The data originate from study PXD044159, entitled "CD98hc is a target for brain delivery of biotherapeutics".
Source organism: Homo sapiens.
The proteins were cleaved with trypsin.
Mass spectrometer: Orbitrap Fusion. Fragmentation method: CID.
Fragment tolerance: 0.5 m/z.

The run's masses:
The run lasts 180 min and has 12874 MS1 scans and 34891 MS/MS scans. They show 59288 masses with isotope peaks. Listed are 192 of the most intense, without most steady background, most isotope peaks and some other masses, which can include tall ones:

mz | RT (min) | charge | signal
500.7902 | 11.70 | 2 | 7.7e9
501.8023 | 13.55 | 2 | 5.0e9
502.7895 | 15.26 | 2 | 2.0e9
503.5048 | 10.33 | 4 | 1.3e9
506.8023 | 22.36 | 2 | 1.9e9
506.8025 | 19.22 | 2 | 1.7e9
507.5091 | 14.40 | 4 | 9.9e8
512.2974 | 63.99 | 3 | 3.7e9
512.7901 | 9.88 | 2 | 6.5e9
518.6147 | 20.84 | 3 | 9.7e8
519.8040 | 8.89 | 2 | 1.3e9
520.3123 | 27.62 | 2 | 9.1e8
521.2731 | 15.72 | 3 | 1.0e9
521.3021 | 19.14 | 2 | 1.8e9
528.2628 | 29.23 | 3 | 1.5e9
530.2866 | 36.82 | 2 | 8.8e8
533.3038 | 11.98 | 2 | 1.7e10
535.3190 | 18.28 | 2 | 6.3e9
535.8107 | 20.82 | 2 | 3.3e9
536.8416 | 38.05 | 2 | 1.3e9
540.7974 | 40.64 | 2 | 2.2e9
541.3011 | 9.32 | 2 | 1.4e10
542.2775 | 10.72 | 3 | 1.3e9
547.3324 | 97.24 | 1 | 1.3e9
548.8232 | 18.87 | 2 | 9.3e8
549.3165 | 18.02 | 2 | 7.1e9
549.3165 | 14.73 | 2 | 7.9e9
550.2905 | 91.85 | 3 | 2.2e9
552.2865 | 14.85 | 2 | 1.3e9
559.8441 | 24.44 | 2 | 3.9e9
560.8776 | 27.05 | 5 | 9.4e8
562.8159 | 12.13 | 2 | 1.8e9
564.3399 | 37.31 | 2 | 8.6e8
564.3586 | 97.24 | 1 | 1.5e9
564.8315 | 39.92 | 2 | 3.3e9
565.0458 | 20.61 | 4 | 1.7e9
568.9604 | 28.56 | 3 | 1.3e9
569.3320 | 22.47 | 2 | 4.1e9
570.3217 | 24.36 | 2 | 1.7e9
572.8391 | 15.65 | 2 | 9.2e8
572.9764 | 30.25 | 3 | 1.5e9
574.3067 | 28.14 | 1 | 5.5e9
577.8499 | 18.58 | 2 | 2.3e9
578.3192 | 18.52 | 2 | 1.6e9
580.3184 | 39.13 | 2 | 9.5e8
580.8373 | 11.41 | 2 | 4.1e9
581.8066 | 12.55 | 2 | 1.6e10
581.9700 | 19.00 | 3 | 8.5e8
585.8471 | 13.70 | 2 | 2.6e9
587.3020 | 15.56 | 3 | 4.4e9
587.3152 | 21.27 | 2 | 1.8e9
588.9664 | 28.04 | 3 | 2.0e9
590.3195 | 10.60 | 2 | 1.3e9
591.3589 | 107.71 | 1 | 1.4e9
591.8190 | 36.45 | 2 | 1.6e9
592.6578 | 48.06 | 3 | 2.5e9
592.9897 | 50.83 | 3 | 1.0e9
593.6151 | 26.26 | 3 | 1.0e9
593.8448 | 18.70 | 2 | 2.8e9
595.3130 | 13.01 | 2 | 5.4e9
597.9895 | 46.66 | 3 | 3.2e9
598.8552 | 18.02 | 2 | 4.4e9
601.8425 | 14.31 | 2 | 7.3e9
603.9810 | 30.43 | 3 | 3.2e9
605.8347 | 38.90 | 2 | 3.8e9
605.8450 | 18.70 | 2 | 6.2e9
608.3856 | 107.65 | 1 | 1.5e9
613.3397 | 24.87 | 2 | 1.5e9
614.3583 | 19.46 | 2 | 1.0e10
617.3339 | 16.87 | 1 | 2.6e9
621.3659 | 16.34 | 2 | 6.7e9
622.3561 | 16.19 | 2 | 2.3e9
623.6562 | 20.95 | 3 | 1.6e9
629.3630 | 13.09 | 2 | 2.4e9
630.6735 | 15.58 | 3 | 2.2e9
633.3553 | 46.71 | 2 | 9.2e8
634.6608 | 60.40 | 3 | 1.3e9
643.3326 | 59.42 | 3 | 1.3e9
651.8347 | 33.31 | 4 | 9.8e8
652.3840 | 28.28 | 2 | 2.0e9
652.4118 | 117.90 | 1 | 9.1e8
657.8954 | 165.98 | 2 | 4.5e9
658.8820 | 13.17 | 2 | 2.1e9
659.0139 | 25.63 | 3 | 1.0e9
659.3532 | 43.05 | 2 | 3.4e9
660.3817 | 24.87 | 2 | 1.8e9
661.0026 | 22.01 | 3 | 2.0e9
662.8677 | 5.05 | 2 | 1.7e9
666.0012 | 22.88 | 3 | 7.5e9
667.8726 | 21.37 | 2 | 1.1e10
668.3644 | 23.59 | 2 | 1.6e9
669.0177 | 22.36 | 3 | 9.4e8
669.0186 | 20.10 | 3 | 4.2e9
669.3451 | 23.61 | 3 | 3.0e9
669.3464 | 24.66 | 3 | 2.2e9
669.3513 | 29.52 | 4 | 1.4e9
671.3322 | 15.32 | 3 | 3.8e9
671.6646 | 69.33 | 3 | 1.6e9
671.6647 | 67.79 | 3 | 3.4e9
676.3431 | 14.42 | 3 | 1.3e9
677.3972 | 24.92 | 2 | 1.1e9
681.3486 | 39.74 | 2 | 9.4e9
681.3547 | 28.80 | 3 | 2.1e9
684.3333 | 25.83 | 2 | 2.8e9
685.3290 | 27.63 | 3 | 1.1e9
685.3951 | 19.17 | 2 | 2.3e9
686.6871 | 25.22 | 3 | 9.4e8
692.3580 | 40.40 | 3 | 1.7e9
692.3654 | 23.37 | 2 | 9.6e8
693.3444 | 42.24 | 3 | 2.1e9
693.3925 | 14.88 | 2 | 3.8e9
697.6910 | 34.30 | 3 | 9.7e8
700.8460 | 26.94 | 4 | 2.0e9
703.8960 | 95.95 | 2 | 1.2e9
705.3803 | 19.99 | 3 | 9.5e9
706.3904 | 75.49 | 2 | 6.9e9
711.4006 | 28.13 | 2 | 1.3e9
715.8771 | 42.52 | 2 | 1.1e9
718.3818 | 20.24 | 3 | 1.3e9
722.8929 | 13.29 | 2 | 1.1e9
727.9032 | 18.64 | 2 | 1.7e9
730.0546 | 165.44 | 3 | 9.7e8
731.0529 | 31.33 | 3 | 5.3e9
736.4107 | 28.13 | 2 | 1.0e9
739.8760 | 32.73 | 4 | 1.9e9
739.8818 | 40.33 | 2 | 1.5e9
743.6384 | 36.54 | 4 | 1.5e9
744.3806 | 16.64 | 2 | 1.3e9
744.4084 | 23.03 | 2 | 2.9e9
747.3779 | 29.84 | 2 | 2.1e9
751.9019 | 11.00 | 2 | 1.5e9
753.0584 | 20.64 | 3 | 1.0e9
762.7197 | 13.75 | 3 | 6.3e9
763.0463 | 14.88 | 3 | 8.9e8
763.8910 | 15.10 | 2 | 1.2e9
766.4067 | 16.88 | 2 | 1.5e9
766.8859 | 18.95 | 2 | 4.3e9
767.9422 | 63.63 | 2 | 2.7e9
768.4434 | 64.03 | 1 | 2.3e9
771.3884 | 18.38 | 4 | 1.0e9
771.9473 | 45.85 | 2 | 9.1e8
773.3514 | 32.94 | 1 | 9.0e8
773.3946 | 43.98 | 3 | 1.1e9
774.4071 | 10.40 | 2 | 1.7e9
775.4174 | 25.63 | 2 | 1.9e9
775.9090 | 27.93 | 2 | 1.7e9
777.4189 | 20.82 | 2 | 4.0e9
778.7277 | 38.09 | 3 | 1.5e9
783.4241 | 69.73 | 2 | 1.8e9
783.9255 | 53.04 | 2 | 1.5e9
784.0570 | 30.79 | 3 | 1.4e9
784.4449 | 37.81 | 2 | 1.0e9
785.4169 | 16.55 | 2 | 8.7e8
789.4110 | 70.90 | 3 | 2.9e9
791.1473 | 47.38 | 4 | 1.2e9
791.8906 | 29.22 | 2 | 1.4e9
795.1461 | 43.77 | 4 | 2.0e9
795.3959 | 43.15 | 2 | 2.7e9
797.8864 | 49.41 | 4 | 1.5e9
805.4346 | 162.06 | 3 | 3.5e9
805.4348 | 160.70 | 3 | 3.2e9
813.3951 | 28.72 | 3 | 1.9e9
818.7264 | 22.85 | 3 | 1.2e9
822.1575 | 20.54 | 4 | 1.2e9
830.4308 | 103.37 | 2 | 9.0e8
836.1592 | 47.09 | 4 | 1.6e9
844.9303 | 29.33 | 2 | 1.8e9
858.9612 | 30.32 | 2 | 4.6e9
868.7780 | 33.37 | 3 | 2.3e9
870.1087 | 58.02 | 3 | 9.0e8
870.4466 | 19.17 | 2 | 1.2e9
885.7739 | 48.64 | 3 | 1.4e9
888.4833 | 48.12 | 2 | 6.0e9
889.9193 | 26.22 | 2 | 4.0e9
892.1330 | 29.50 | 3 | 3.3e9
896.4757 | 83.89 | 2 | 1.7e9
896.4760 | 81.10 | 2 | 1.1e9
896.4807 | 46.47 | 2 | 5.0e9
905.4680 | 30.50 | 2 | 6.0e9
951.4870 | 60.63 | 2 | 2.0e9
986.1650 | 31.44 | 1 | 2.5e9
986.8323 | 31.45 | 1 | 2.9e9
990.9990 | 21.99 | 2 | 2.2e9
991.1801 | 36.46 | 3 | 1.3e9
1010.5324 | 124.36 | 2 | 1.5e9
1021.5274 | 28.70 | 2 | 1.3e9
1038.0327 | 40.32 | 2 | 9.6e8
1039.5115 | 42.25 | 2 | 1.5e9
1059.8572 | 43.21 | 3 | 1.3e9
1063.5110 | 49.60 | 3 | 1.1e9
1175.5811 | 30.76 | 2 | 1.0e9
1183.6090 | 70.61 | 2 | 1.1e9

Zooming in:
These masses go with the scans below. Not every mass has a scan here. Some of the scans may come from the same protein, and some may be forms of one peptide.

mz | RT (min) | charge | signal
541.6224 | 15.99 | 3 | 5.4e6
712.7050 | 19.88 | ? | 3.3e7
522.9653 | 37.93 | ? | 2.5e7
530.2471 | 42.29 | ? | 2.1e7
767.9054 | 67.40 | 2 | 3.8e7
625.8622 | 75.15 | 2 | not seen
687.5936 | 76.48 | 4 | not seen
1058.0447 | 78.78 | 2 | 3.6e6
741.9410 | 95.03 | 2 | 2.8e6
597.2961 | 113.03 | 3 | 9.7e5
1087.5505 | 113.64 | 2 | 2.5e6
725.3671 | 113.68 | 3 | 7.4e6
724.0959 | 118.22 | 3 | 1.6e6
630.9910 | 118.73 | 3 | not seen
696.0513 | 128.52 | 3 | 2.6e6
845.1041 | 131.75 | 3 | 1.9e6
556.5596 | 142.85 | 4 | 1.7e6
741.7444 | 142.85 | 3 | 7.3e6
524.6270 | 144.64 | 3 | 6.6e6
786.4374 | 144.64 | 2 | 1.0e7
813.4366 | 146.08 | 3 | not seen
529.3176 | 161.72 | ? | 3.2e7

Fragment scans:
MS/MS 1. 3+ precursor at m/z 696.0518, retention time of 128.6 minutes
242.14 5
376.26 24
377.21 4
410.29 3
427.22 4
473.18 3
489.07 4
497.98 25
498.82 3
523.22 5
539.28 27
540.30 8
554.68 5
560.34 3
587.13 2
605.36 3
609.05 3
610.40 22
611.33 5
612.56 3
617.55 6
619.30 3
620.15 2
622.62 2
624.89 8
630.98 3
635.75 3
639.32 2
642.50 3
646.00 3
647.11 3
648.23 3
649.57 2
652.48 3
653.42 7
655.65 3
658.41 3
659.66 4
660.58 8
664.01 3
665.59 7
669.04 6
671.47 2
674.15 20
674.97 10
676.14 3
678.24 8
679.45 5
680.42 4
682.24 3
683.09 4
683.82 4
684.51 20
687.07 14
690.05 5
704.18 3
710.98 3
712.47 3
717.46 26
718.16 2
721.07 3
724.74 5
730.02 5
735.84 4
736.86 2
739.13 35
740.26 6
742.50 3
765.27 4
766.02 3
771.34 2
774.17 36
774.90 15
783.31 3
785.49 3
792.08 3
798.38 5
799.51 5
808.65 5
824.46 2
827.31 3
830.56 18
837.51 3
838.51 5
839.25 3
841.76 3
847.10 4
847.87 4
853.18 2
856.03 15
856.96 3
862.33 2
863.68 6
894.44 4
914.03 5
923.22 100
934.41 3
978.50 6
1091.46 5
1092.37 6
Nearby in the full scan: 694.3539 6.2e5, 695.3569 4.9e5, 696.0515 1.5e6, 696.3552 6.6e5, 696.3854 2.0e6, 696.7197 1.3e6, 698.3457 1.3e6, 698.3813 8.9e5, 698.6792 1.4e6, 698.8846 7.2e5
Ion assignments:
m/z 242.14: b2
m/z 376.26: y1
m/z 377.21: y1 13C
m/z 539.28: y2
m/z 610.40: y3
m/z 611.33: y3 13C
m/z 653.42: b6
m/z 674.15: y9++ or b12++
m/z 717.46: y10++
m/z 739.13: b13++
m/z 774.17: y11++
m/z 774.90: b14++
m/z 830.56: y12++
m/z 838.51: y5
m/z 856.03: b15++
m/z 923.22: y14++
Plausible peptides:
1. LQGQLLSIEHEVEAYK(+229.16) | 0.99

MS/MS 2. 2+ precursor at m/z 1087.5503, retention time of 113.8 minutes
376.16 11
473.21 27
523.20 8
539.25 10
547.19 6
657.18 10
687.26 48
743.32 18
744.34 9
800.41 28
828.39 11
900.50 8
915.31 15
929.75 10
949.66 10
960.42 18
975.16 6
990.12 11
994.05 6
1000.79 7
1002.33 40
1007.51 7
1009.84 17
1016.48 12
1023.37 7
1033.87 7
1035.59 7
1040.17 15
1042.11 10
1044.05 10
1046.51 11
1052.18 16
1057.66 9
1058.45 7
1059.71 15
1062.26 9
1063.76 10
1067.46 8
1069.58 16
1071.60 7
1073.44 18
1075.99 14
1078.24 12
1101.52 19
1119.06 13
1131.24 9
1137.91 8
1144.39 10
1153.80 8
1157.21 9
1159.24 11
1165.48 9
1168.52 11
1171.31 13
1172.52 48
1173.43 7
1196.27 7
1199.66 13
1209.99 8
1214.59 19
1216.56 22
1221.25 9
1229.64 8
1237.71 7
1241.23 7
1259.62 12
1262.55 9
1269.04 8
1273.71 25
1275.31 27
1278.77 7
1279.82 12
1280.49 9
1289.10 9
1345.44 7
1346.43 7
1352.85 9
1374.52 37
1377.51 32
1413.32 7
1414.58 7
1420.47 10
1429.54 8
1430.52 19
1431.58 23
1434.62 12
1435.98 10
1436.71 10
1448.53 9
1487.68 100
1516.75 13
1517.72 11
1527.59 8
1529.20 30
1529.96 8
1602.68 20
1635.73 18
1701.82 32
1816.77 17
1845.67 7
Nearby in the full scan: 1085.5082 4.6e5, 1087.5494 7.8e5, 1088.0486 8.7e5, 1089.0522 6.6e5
Ion assignments:
m/z 376.16: y1
m/z 473.21: b2
m/z 539.25: y2
m/z 687.26: b4
m/z 800.41: b5
m/z 828.39: y4
m/z 915.31: y5
m/z 960.42: b6
m/z 1002.33: y6
m/z 1073.44: b7
m/z 1101.52: y7
m/z 1172.52: b8
m/z 1173.43: b8 13C
m/z 1214.59: y8
m/z 1259.62: b9
m/z 1374.52: y9
m/z 1487.68: y10
m/z 1602.68: y11
m/z 1635.73: b12
m/z 1701.82: y12
m/z 1816.77: y13
Plausible peptides:
1. (+229.16)-QDVDLC(+57.02)LVSSC(+57.02)EYK(+229.16) | 0.99

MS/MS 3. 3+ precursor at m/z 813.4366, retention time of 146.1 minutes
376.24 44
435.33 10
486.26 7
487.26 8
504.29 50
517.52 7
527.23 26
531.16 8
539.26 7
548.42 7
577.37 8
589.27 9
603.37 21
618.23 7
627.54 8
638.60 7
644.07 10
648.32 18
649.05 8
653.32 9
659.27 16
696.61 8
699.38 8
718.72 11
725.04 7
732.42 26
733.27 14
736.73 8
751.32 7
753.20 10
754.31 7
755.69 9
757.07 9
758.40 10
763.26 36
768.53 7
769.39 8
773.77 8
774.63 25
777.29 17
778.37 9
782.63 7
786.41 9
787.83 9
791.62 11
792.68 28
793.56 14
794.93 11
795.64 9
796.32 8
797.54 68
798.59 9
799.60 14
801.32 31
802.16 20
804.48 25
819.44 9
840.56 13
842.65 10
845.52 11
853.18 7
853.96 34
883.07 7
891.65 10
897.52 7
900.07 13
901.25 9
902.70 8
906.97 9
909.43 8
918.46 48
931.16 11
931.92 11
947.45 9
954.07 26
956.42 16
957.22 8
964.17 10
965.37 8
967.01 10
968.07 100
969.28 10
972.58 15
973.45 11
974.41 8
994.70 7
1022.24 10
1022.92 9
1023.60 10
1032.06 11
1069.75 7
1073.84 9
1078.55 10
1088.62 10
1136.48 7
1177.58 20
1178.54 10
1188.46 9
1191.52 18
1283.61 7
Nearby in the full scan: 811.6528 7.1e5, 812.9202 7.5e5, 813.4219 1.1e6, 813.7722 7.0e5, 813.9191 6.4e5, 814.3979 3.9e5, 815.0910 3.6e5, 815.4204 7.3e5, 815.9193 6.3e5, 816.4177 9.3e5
Ion assignments:
m/z 376.24: y1
m/z 486.26: y2-H2O
m/z 487.26: y2-NH3
m/z 504.29: y2
m/z 589.27: b9++
m/z 603.37: y3
m/z 648.32: b4
m/z 732.42: y4
m/z 733.27: y4 13C
m/z 763.26: b5
m/z 797.54: b13++
m/z 845.52: y5
m/z 853.96: b14++
m/z 918.46: b15++
m/z 947.45: b7
m/z 968.07: b16++
m/z 1032.06: b17++
m/z 1078.55: b8
m/z 1177.58: b9
m/z 1178.54: b9 13C
Plausible peptides:
1. (+229.16)-YAAIDPSMVSAEELEVQK(+229.16) | 0.99

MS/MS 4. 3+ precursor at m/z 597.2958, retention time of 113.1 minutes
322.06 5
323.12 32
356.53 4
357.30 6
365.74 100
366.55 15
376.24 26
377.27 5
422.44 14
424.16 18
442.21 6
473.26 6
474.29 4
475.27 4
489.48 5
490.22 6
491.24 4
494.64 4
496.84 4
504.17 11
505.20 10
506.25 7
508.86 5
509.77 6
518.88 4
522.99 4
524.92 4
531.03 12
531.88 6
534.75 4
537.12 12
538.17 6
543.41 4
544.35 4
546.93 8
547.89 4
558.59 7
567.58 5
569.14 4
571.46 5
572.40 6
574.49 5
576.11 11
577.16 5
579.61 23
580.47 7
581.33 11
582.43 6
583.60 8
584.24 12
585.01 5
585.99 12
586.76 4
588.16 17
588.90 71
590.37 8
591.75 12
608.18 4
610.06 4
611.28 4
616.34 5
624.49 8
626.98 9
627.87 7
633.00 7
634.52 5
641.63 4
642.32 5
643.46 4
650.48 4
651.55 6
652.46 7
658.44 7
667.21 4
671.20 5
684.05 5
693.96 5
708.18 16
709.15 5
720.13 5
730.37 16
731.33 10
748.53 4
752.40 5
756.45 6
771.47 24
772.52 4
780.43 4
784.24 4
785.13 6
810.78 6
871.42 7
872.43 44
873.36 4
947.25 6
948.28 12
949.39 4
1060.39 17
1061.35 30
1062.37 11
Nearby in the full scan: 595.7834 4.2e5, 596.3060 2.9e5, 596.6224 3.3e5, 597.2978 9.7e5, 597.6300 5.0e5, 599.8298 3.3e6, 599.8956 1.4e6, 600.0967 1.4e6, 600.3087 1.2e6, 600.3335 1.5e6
Ion assignments:
m/z 365.74: y4++
m/z 376.24: y1
m/z 377.27: y1 13C
m/z 422.44: y5++
m/z 424.16: b3
m/z 504.17: y6++
m/z 531.03: b8++
m/z 537.12: b4
m/z 579.61: b9++
m/z 584.24: y7++
m/z 708.18: b11++
m/z 730.37: y4
m/z 731.33: y4 13C
m/z 784.24: b6
m/z 947.25: b7
m/z 1060.39: b8
Plausible peptides:
1. MYELSC(+57.02)YLPQEK(+229.16) | 0.99

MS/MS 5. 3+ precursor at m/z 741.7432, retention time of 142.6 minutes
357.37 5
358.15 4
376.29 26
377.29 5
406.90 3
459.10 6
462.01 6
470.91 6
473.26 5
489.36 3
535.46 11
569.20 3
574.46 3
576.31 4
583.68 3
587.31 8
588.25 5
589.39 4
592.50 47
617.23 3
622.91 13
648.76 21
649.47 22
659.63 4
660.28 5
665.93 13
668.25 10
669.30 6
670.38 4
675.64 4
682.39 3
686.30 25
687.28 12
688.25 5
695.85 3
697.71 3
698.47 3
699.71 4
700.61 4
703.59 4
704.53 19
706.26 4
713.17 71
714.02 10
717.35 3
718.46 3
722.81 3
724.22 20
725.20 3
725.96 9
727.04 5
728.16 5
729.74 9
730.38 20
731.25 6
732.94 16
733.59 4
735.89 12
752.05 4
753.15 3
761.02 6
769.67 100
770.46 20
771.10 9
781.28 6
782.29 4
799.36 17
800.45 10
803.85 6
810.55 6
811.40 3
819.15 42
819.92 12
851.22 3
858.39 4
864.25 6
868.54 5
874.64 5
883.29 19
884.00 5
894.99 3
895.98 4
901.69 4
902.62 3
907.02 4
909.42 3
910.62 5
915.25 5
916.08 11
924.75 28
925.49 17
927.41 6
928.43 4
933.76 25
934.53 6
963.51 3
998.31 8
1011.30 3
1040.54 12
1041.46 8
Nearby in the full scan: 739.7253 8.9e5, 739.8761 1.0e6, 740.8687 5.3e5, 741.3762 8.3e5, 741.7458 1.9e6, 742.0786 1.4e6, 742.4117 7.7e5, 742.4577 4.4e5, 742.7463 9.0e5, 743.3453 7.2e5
Ion assignments:
m/z 376.29: y1
m/z 377.29: y1 13C
m/z 459.10: b4
m/z 489.36: y2
m/z 535.46: y7++
m/z 576.31: y3
m/z 587.31: b5
m/z 592.50: y8++
m/z 622.91: y14+++
m/z 648.76: y9++
m/z 665.93: y15+++
m/z 668.25: b6-H2O
m/z 686.30: b6
m/z 687.28: b6 13C
m/z 713.17: y10++
m/z 735.89: precursor-H2O+++
m/z 769.67: y11++
m/z 799.36: b7
m/z 800.45: b7 13C
m/z 819.15: y12++
m/z 883.29: y13++
m/z 924.75: b16++ or y14-H2O++
m/z 927.41: b8
m/z 928.43: b8 13C
m/z 933.76: y14++
m/z 1040.54: b9
m/z 1041.46: b9 13C
Plausible peptides:
1. DLETQVIQLNEQVHSLK(+229.16) | 0.99

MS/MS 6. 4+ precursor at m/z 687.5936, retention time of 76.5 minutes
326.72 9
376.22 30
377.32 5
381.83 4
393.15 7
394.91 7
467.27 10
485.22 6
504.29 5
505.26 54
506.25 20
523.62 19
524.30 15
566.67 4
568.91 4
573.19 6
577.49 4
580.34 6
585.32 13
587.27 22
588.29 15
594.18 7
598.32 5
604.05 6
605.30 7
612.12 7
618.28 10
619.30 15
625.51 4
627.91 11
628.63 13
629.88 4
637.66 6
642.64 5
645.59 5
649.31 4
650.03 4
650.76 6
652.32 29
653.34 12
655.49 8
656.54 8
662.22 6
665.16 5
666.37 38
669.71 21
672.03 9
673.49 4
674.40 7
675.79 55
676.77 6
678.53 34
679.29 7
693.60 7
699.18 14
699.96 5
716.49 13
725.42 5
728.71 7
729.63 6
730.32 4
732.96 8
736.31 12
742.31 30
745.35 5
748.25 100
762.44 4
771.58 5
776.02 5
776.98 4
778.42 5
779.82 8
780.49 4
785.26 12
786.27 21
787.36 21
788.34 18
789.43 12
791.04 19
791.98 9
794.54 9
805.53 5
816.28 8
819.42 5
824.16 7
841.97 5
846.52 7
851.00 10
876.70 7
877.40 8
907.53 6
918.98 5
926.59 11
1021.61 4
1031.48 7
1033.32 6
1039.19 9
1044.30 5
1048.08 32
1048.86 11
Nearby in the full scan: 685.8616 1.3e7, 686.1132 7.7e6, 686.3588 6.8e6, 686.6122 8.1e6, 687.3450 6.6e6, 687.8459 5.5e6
Ion assignments: none
Plausible peptides: no confident match

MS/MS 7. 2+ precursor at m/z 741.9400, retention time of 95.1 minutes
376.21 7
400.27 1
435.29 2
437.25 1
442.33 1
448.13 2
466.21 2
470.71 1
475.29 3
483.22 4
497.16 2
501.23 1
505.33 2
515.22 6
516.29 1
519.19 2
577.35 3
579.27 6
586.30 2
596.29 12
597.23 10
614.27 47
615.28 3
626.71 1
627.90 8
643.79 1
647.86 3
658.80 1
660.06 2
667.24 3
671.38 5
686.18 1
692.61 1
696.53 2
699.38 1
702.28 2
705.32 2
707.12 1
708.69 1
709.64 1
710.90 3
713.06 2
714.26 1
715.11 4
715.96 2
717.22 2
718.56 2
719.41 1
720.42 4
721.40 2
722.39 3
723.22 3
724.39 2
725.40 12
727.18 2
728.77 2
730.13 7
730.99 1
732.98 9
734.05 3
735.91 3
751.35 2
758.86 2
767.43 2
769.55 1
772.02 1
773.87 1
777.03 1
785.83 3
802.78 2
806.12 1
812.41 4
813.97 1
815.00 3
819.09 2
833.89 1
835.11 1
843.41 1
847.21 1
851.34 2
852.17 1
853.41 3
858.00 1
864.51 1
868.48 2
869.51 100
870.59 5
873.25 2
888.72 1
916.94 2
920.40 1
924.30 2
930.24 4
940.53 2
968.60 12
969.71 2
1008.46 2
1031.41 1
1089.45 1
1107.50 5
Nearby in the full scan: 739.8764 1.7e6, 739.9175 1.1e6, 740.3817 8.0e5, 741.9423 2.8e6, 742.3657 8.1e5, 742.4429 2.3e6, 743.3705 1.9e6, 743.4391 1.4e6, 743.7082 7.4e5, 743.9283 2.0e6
Ion assignments:
m/z 376.21: y1
m/z 435.29: y6++
m/z 475.29: y2
m/z 497.16: b5-H2O
m/z 515.22: b5
m/z 516.29: b5 13C
m/z 577.35: y9++
m/z 596.29: b6-H2O
m/z 614.27: b6
m/z 615.28: b6 13C
m/z 627.90: y10++
m/z 671.38: y4
m/z 732.98: precursor-H2O++
m/z 812.41: b8
m/z 869.51: y6
m/z 870.59: y6 13C
m/z 968.60: y7
m/z 969.71: y7 13C
m/z 1008.46: b10
m/z 1107.50: b11
Plausible peptides:
1. DLTGQVPTPVVK(+229.16) | 0.99

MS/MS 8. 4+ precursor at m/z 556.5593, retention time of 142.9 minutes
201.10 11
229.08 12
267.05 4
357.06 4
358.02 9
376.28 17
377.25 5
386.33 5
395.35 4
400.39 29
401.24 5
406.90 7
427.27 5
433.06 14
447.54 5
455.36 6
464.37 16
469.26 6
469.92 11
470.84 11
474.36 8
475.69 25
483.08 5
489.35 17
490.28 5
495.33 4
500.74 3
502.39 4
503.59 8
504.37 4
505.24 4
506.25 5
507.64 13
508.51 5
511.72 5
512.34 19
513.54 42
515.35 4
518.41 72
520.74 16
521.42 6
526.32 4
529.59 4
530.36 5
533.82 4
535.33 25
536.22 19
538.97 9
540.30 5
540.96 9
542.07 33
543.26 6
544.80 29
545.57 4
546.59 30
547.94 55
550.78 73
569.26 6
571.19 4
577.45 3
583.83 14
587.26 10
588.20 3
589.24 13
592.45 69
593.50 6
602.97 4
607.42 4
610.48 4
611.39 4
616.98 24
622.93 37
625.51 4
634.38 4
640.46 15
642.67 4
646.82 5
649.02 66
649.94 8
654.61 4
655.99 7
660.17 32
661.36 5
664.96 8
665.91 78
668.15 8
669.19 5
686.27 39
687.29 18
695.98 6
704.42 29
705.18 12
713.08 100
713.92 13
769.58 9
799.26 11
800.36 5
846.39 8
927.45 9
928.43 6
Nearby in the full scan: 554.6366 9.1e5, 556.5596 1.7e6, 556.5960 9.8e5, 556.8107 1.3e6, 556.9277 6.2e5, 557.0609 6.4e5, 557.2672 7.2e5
Same neutral mass as scan 5, at another charge and at about the same time. Recurring here: that scan's y2, y7++, y8++, y9++, y10++, y11++, y14+++ and y15+++.
Ion assignments:
m/z 201.10: a2
m/z 229.08: b2
m/z 358.02: b3
m/z 376.28: y1
m/z 377.25: y1 13C
m/z 433.06: y9+++
m/z 464.37: b8++
m/z 470.84: y6++
m/z 475.69: y10+++
m/z 489.35: y2
m/z 490.28: y2 13C
m/z 513.54: y11+++
m/z 520.74: b9++
m/z 535.33: y7++
m/z 546.59: y12+++
m/z 587.26: b5
m/z 588.20: b5 13C
m/z 589.24: y13+++
m/z 592.45: y8++
m/z 622.93: y14+++
m/z 649.02: y9++
m/z 665.91: y15+++
m/z 686.27: b6
m/z 687.29: b6 13C
m/z 713.08: y10++
m/z 769.58: y11++
m/z 799.26: b7
m/z 800.36: b7 13C
m/z 927.45: b8
m/z 928.43: b8 13C
Plausible peptides:
1. DLETQVIQLNEQVHSLK(+229.16) | 0.99

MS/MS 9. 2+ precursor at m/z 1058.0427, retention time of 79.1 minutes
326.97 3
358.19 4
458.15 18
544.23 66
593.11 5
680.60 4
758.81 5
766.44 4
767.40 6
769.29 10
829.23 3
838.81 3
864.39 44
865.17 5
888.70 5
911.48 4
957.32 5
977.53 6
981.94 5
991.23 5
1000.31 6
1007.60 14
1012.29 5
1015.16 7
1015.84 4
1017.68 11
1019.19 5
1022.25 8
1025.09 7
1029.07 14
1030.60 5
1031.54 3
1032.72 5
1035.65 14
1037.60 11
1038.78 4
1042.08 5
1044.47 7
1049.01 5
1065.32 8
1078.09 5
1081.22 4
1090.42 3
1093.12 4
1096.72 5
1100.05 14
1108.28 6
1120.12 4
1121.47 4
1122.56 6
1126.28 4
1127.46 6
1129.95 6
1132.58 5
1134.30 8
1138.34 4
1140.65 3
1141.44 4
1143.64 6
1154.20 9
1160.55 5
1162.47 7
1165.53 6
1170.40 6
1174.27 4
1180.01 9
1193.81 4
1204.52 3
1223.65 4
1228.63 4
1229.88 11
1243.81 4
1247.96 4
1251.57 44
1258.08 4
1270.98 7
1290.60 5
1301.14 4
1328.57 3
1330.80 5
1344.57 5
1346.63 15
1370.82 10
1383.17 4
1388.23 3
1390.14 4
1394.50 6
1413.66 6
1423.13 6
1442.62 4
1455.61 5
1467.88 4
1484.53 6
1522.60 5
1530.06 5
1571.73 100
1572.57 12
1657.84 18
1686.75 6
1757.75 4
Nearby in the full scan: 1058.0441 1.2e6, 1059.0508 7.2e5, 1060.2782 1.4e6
Ion assignments:
m/z 358.19: b1
m/z 458.15: y4
m/z 544.23: b3
m/z 767.40: y7
m/z 769.29: b5
m/z 864.39: y8
m/z 977.53: b7-NH3
m/z 1049.01: precursor-H2O++
m/z 1121.47: y10
m/z 1251.57: b9
m/z 1328.57: y12-H2O
m/z 1346.63: y12
m/z 1571.73: y14
m/z 1572.57: y14 13C
m/z 1657.84: b13
m/z 1686.75: y15
m/z 1757.75: y16
Plausible peptides:
1. (+229.16)-QADPQPQAWPPPDSPVR | 0.99

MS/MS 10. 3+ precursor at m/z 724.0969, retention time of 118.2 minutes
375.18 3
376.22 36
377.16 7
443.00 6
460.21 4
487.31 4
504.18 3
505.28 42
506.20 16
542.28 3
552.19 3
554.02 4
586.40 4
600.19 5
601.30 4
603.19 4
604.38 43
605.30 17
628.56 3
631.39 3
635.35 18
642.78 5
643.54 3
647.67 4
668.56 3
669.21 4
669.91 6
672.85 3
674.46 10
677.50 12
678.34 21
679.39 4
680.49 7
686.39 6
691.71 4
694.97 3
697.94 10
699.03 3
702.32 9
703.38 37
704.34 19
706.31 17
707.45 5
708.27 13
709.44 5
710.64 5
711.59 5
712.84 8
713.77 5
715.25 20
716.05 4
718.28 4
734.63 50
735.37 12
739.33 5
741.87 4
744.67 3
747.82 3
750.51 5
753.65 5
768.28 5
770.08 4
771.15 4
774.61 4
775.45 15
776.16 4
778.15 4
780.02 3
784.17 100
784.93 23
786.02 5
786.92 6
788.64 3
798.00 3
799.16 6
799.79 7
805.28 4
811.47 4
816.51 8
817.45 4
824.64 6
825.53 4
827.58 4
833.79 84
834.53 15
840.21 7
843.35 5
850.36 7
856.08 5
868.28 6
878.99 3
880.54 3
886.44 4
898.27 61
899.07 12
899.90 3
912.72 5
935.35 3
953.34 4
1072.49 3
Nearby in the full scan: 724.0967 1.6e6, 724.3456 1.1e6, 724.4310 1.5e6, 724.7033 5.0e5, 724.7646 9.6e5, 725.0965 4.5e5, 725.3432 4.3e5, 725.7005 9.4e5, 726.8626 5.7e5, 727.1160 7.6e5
Ion assignments:
m/z 376.22: y1
m/z 377.16: y1 13C
m/z 487.31: y2-H2O
m/z 505.28: y2
m/z 604.38: y3
m/z 605.30: y3 13C
m/z 678.34: b10++
m/z 703.38: y4
m/z 704.34: y4 13C
m/z 734.63: b11++
m/z 784.17: b12++
m/z 816.51: y5
m/z 817.45: y5 13C
m/z 833.79: b13++
m/z 898.27: b14++
Plausible peptides:
1. K(+229.16)LEPISNDDLLVVEK(+229.16) | 0.80
2. (+229.16)-KLEPISNDDLLVVEK(+229.16) | 0.15
The fragments leave the site open.

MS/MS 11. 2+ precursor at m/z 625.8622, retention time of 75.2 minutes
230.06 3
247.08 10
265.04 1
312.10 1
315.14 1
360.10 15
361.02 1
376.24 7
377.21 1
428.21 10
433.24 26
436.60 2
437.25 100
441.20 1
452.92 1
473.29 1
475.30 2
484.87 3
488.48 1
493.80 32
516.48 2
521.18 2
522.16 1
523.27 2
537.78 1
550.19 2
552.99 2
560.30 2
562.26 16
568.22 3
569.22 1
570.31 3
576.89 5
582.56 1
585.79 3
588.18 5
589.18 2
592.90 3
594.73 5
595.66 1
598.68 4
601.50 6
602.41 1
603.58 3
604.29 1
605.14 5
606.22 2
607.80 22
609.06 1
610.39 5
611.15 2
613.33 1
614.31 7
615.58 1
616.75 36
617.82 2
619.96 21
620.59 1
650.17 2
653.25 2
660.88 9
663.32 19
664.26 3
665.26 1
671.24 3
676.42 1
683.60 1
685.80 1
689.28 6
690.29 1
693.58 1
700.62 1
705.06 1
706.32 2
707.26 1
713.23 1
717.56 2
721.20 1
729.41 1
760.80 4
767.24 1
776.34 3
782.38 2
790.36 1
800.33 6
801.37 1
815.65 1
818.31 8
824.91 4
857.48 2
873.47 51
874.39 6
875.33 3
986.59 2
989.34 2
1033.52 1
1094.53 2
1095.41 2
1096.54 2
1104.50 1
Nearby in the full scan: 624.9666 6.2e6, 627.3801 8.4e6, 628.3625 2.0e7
Ion assignments:
m/z 247.08: b2-H2O
m/z 360.10: b3-H2O
m/z 361.02: b3-H2O 13C
m/z 376.24: y1
m/z 377.21: y1 13C
m/z 428.21: y6-H2O++
m/z 433.24: y2
m/z 437.25: y6++
m/z 475.30: b4
m/z 493.80: y7++
m/z 560.30: a5
m/z 562.26: y3
m/z 570.31: b5-H2O
m/z 588.18: b5
m/z 589.18: b5 13C
m/z 616.75: precursor-H2O++
m/z 663.32: y4
m/z 664.26: y4 13C
m/z 671.24: b6-H2O
m/z 689.28: b6
m/z 690.29: b6 13C
m/z 776.34: y5
m/z 800.33: b7-H2O
m/z 801.37: b7-H2O 13C
m/z 818.31: b7
m/z 857.48: b8-H2O
m/z 873.47: y6
m/z 874.39: y6 13C
m/z 986.59: y7
Plausible peptides:
1. YTLPLTEGK(+229.16) | 0.99

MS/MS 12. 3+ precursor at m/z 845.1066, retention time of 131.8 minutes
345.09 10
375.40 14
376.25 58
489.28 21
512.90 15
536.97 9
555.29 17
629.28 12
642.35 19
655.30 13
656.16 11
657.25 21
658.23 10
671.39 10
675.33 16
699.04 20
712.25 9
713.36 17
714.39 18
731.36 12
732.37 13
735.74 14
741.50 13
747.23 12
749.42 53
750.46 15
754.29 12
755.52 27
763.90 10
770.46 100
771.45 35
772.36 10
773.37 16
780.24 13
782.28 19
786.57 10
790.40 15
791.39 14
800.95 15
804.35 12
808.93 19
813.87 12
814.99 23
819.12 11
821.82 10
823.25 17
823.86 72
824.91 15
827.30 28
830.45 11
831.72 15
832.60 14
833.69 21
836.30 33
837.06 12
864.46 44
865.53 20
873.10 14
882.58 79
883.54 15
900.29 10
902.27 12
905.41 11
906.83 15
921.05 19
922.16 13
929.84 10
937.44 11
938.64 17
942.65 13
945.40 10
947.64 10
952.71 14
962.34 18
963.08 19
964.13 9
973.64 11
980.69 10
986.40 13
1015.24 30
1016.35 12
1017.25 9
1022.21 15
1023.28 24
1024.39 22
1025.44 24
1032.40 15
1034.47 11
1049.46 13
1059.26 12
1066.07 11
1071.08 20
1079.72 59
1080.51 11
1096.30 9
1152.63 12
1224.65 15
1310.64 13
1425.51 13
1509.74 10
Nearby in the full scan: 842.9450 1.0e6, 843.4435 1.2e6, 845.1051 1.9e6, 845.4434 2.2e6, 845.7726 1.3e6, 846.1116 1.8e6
Ion assignments:
m/z 375.40: y4++
m/z 376.25: y1
m/z 489.28: y2
m/z 512.90: y6++
m/z 642.35: b4
m/z 655.30: y9++
m/z 699.04: b11++
m/z 712.25: y10++
m/z 732.37: y4-NH3
m/z 749.42: y4
m/z 750.46: y4 13C
m/z 755.52: b12++
m/z 770.46: b5
m/z 771.45: b5 13C
m/z 864.46: y5
m/z 865.53: y5 13C
m/z 882.58: y13++
m/z 1079.72: b17++
m/z 1224.65: b9
m/z 1509.74: b12
Plausible peptides:
1. (+229.16)-GLELQPQDNN(+0.98)GLC(+57.02)DPYIK(+229.16) | 0.90

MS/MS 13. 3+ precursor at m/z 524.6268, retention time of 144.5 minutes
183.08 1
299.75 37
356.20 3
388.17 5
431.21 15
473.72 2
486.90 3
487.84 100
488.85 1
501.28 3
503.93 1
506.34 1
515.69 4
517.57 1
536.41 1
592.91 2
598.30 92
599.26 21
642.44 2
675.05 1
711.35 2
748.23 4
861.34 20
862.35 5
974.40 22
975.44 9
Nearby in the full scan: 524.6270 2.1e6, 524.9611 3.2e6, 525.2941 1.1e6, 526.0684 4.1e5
Ion assignments:
m/z 299.75: y5++
m/z 356.20: y6++
m/z 388.17: y3
m/z 431.21: b5++
m/z 487.84: b6++
m/z 501.28: y4
m/z 592.91: b8++
m/z 598.30: y5
m/z 599.26: y5 13C
m/z 642.44: b9++
m/z 711.35: y6
m/z 748.23: b4
m/z 861.34: b5
m/z 862.35: b5 13C
m/z 974.40: b6
m/z 975.44: b6 13C
Plausible peptides:
1. (+229.16)-EMEELIPLVNR | 0.99

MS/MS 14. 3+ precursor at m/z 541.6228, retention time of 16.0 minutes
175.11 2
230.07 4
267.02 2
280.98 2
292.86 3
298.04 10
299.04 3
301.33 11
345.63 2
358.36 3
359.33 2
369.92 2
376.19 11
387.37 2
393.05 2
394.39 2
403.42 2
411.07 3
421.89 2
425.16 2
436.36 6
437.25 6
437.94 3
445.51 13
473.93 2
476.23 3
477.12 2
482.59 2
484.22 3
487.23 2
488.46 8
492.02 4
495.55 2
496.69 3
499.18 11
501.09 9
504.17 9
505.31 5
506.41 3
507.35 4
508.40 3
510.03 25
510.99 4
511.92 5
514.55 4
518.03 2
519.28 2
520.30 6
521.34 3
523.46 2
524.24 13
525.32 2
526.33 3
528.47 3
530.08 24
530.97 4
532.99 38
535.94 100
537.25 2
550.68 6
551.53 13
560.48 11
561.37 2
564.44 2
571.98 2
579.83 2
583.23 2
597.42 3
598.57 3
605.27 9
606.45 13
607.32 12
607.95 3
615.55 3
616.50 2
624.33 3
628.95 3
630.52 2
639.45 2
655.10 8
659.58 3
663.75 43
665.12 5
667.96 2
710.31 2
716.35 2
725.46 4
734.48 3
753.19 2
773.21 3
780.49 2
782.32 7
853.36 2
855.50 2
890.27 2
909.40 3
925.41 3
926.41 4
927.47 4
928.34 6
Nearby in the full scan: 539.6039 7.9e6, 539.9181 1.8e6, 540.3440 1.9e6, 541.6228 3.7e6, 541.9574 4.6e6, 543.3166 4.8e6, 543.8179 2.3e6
Ion assignments:
m/z 298.04: b2
m/z 376.19: y1
m/z 393.05: b3-H2O
m/z 411.07: b3
m/z 445.51: b7++
m/z 488.46: y10+++
m/z 504.17: y2
m/z 510.03: b8++
m/z 524.24: b4
m/z 525.32: b4 13C
m/z 535.94: precursor-H2O+++
m/z 560.48: b9++
m/z 605.27: y3
m/z 663.75: y9++
Plausible peptides:
1. C(+57.02)HLLVEHETQK(+229.16) | 0.99

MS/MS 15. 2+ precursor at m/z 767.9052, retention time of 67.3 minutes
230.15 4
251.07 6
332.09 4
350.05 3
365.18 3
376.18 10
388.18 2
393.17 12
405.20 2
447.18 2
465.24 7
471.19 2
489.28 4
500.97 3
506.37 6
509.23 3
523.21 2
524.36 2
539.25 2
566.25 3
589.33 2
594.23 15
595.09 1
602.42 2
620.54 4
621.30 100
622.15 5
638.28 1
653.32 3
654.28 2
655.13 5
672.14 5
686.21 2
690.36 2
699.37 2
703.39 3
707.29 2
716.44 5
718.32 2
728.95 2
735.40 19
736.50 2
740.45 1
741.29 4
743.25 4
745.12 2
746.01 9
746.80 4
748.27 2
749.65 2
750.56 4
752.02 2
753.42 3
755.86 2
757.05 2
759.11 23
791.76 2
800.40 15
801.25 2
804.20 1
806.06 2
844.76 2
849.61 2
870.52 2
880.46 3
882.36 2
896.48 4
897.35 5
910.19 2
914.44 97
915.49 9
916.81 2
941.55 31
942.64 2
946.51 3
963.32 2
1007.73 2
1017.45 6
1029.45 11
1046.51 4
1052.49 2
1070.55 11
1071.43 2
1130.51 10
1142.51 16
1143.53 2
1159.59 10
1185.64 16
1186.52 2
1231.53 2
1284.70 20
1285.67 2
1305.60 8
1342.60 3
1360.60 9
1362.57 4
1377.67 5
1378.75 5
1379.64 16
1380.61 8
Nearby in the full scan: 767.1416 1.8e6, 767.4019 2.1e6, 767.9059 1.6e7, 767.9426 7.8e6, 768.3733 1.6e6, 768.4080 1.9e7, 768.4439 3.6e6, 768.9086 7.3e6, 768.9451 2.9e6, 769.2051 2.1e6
Ion assignments:
m/z 365.18: a1
m/z 393.17: b1
m/z 405.20: y3
m/z 589.33: y5
m/z 621.30: b3
m/z 622.15: b3 13C
m/z 686.21: y6-NH3
m/z 703.39: y6
m/z 707.29: a4
m/z 735.40: b4
m/z 736.50: b4 13C
m/z 759.11: precursor-H2O++
m/z 800.40: y7
m/z 801.25: y7 13C
m/z 896.48: y8-H2O
m/z 897.35: y8-NH3
m/z 914.44: y8
m/z 915.49: y8 13C
m/z 946.51: b6
m/z 1017.45: b7
m/z 1029.45: y9
m/z 1130.51: b8
m/z 1142.51: y10
m/z 1143.53: y10 13C
m/z 1231.53: b9
m/z 1342.60: b10-H2O
m/z 1360.60: b10
Plausible peptides:
1. (+229.16)-YLDNPNALTER | 0.99

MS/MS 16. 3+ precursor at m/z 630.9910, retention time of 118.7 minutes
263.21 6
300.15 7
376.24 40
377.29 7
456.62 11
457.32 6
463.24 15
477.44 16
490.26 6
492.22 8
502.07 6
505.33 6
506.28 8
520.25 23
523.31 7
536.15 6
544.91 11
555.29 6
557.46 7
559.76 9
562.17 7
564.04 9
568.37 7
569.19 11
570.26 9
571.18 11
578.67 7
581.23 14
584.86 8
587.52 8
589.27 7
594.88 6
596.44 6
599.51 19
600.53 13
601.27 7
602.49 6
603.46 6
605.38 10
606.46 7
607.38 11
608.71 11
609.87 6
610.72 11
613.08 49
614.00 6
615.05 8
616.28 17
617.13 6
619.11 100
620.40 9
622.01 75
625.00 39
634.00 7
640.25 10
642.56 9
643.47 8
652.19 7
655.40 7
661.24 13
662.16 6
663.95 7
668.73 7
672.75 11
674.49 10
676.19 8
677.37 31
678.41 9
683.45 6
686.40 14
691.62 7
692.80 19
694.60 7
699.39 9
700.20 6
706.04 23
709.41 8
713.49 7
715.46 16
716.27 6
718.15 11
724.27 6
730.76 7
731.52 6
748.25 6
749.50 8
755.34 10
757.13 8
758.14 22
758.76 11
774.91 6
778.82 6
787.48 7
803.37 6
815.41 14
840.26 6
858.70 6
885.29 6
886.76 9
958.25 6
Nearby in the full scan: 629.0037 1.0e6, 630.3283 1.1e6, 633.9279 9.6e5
Ion assignments:
m/z 300.15: b2
m/z 376.24: y1
m/z 377.29: y1 13C
m/z 463.24: y2
m/z 520.25: y3 or y8++
m/z 599.51: b10++
m/z 607.38: y4
m/z 625.00: precursor-H2O+++
m/z 640.25: b5
m/z 677.37: b12-H2O++ or y5-NH3
m/z 686.40: b12++
m/z 749.50: b14-H2O++
m/z 755.34: b6
Plausible peptides:
1. WLLLNDPEDTSSGSK(+229.16) | 0.99

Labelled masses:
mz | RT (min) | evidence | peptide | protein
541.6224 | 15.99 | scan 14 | C(+57.02)HLLVEHETQK(+229.16) | SLK (or a close relative)
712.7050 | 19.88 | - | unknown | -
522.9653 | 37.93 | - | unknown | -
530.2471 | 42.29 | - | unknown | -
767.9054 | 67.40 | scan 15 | (+229.16)-YLDNPNALTER | KANK2
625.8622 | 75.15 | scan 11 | YTLPLTEGK(+229.16) | MYOF
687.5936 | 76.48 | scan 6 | unknown | -
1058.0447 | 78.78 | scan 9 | (+229.16)-QADPQPQAWPPPDSPVR | KANK2
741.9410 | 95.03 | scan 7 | DLTGQVPTPVVK(+229.16) | MAP1B
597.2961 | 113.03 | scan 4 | MYELSC(+57.02)YLPQEK(+229.16) | MYOF
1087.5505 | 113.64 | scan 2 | (+229.16)-QDVDLC(+57.02)LVSSC(+57.02)EYK(+229.16) | MAP1B
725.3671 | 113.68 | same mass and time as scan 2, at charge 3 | (+229.16)-QDVDLC(+57.02)LVSSC(+57.02)EYK(+229.16) | MAP1B
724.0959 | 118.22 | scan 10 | K(+229.16)LEPISNDDLLVVEK(+229.16) (site uncertain) | MYOF
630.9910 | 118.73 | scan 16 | WLLLNDPEDTSSGSK(+229.16) | MYOF
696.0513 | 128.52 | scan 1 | LQGQLLSIEHEVEAYK(+229.16) | DNM3
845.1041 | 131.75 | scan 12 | (+229.16)-GLELQPQDNN(+0.98)GLC(+57.02)DPYIK(+229.16) | MYOF
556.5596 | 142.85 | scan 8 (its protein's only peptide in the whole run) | DLETQVIQLNEQVHSLK(+229.16) | MAPRE2 (rests on one peptide)
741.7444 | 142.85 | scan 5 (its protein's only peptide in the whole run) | DLETQVIQLNEQVHSLK(+229.16) | MAPRE2 (rests on one peptide)
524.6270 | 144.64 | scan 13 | (+229.16)-EMEELIPLVNR | DNM3
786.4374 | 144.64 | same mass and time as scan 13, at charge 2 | (+229.16)-EMEELIPLVNR | DNM3
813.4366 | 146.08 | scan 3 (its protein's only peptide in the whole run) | (+229.16)-YAAIDPSMVSAEELEVQK(+229.16) | SPG21 (rests on one peptide)
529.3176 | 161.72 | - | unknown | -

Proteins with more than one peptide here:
- Scans 1 and 13: 2 peptides of Dynamin-3 (DNM3, Q9UQ16). These scans cover residues 5-15 and 300-315 of its 869 residues.
- Scans 2 and 7: 2 peptides of Microtubule-associated protein 1B (MAP1B, P46821). These scans cover residues 520-531 and 2078-2091 of its 2468 residues.
- Scans 4, 10, 11, 12 and 16: 5 peptides of Myoferlin (MYOF, Q9NZM1). These scans cover residues 299-313, 553-567, 704-712, 1562-1579 and 1605-1616 of its 2061 residues.
- Scans 9 and 15: 2 peptides of KN motif and ankyrin repeat domain-containing protein 2 (KANK2, Q63ZY3). These scans cover residues 310-326 and 604-614 of its 851 residues.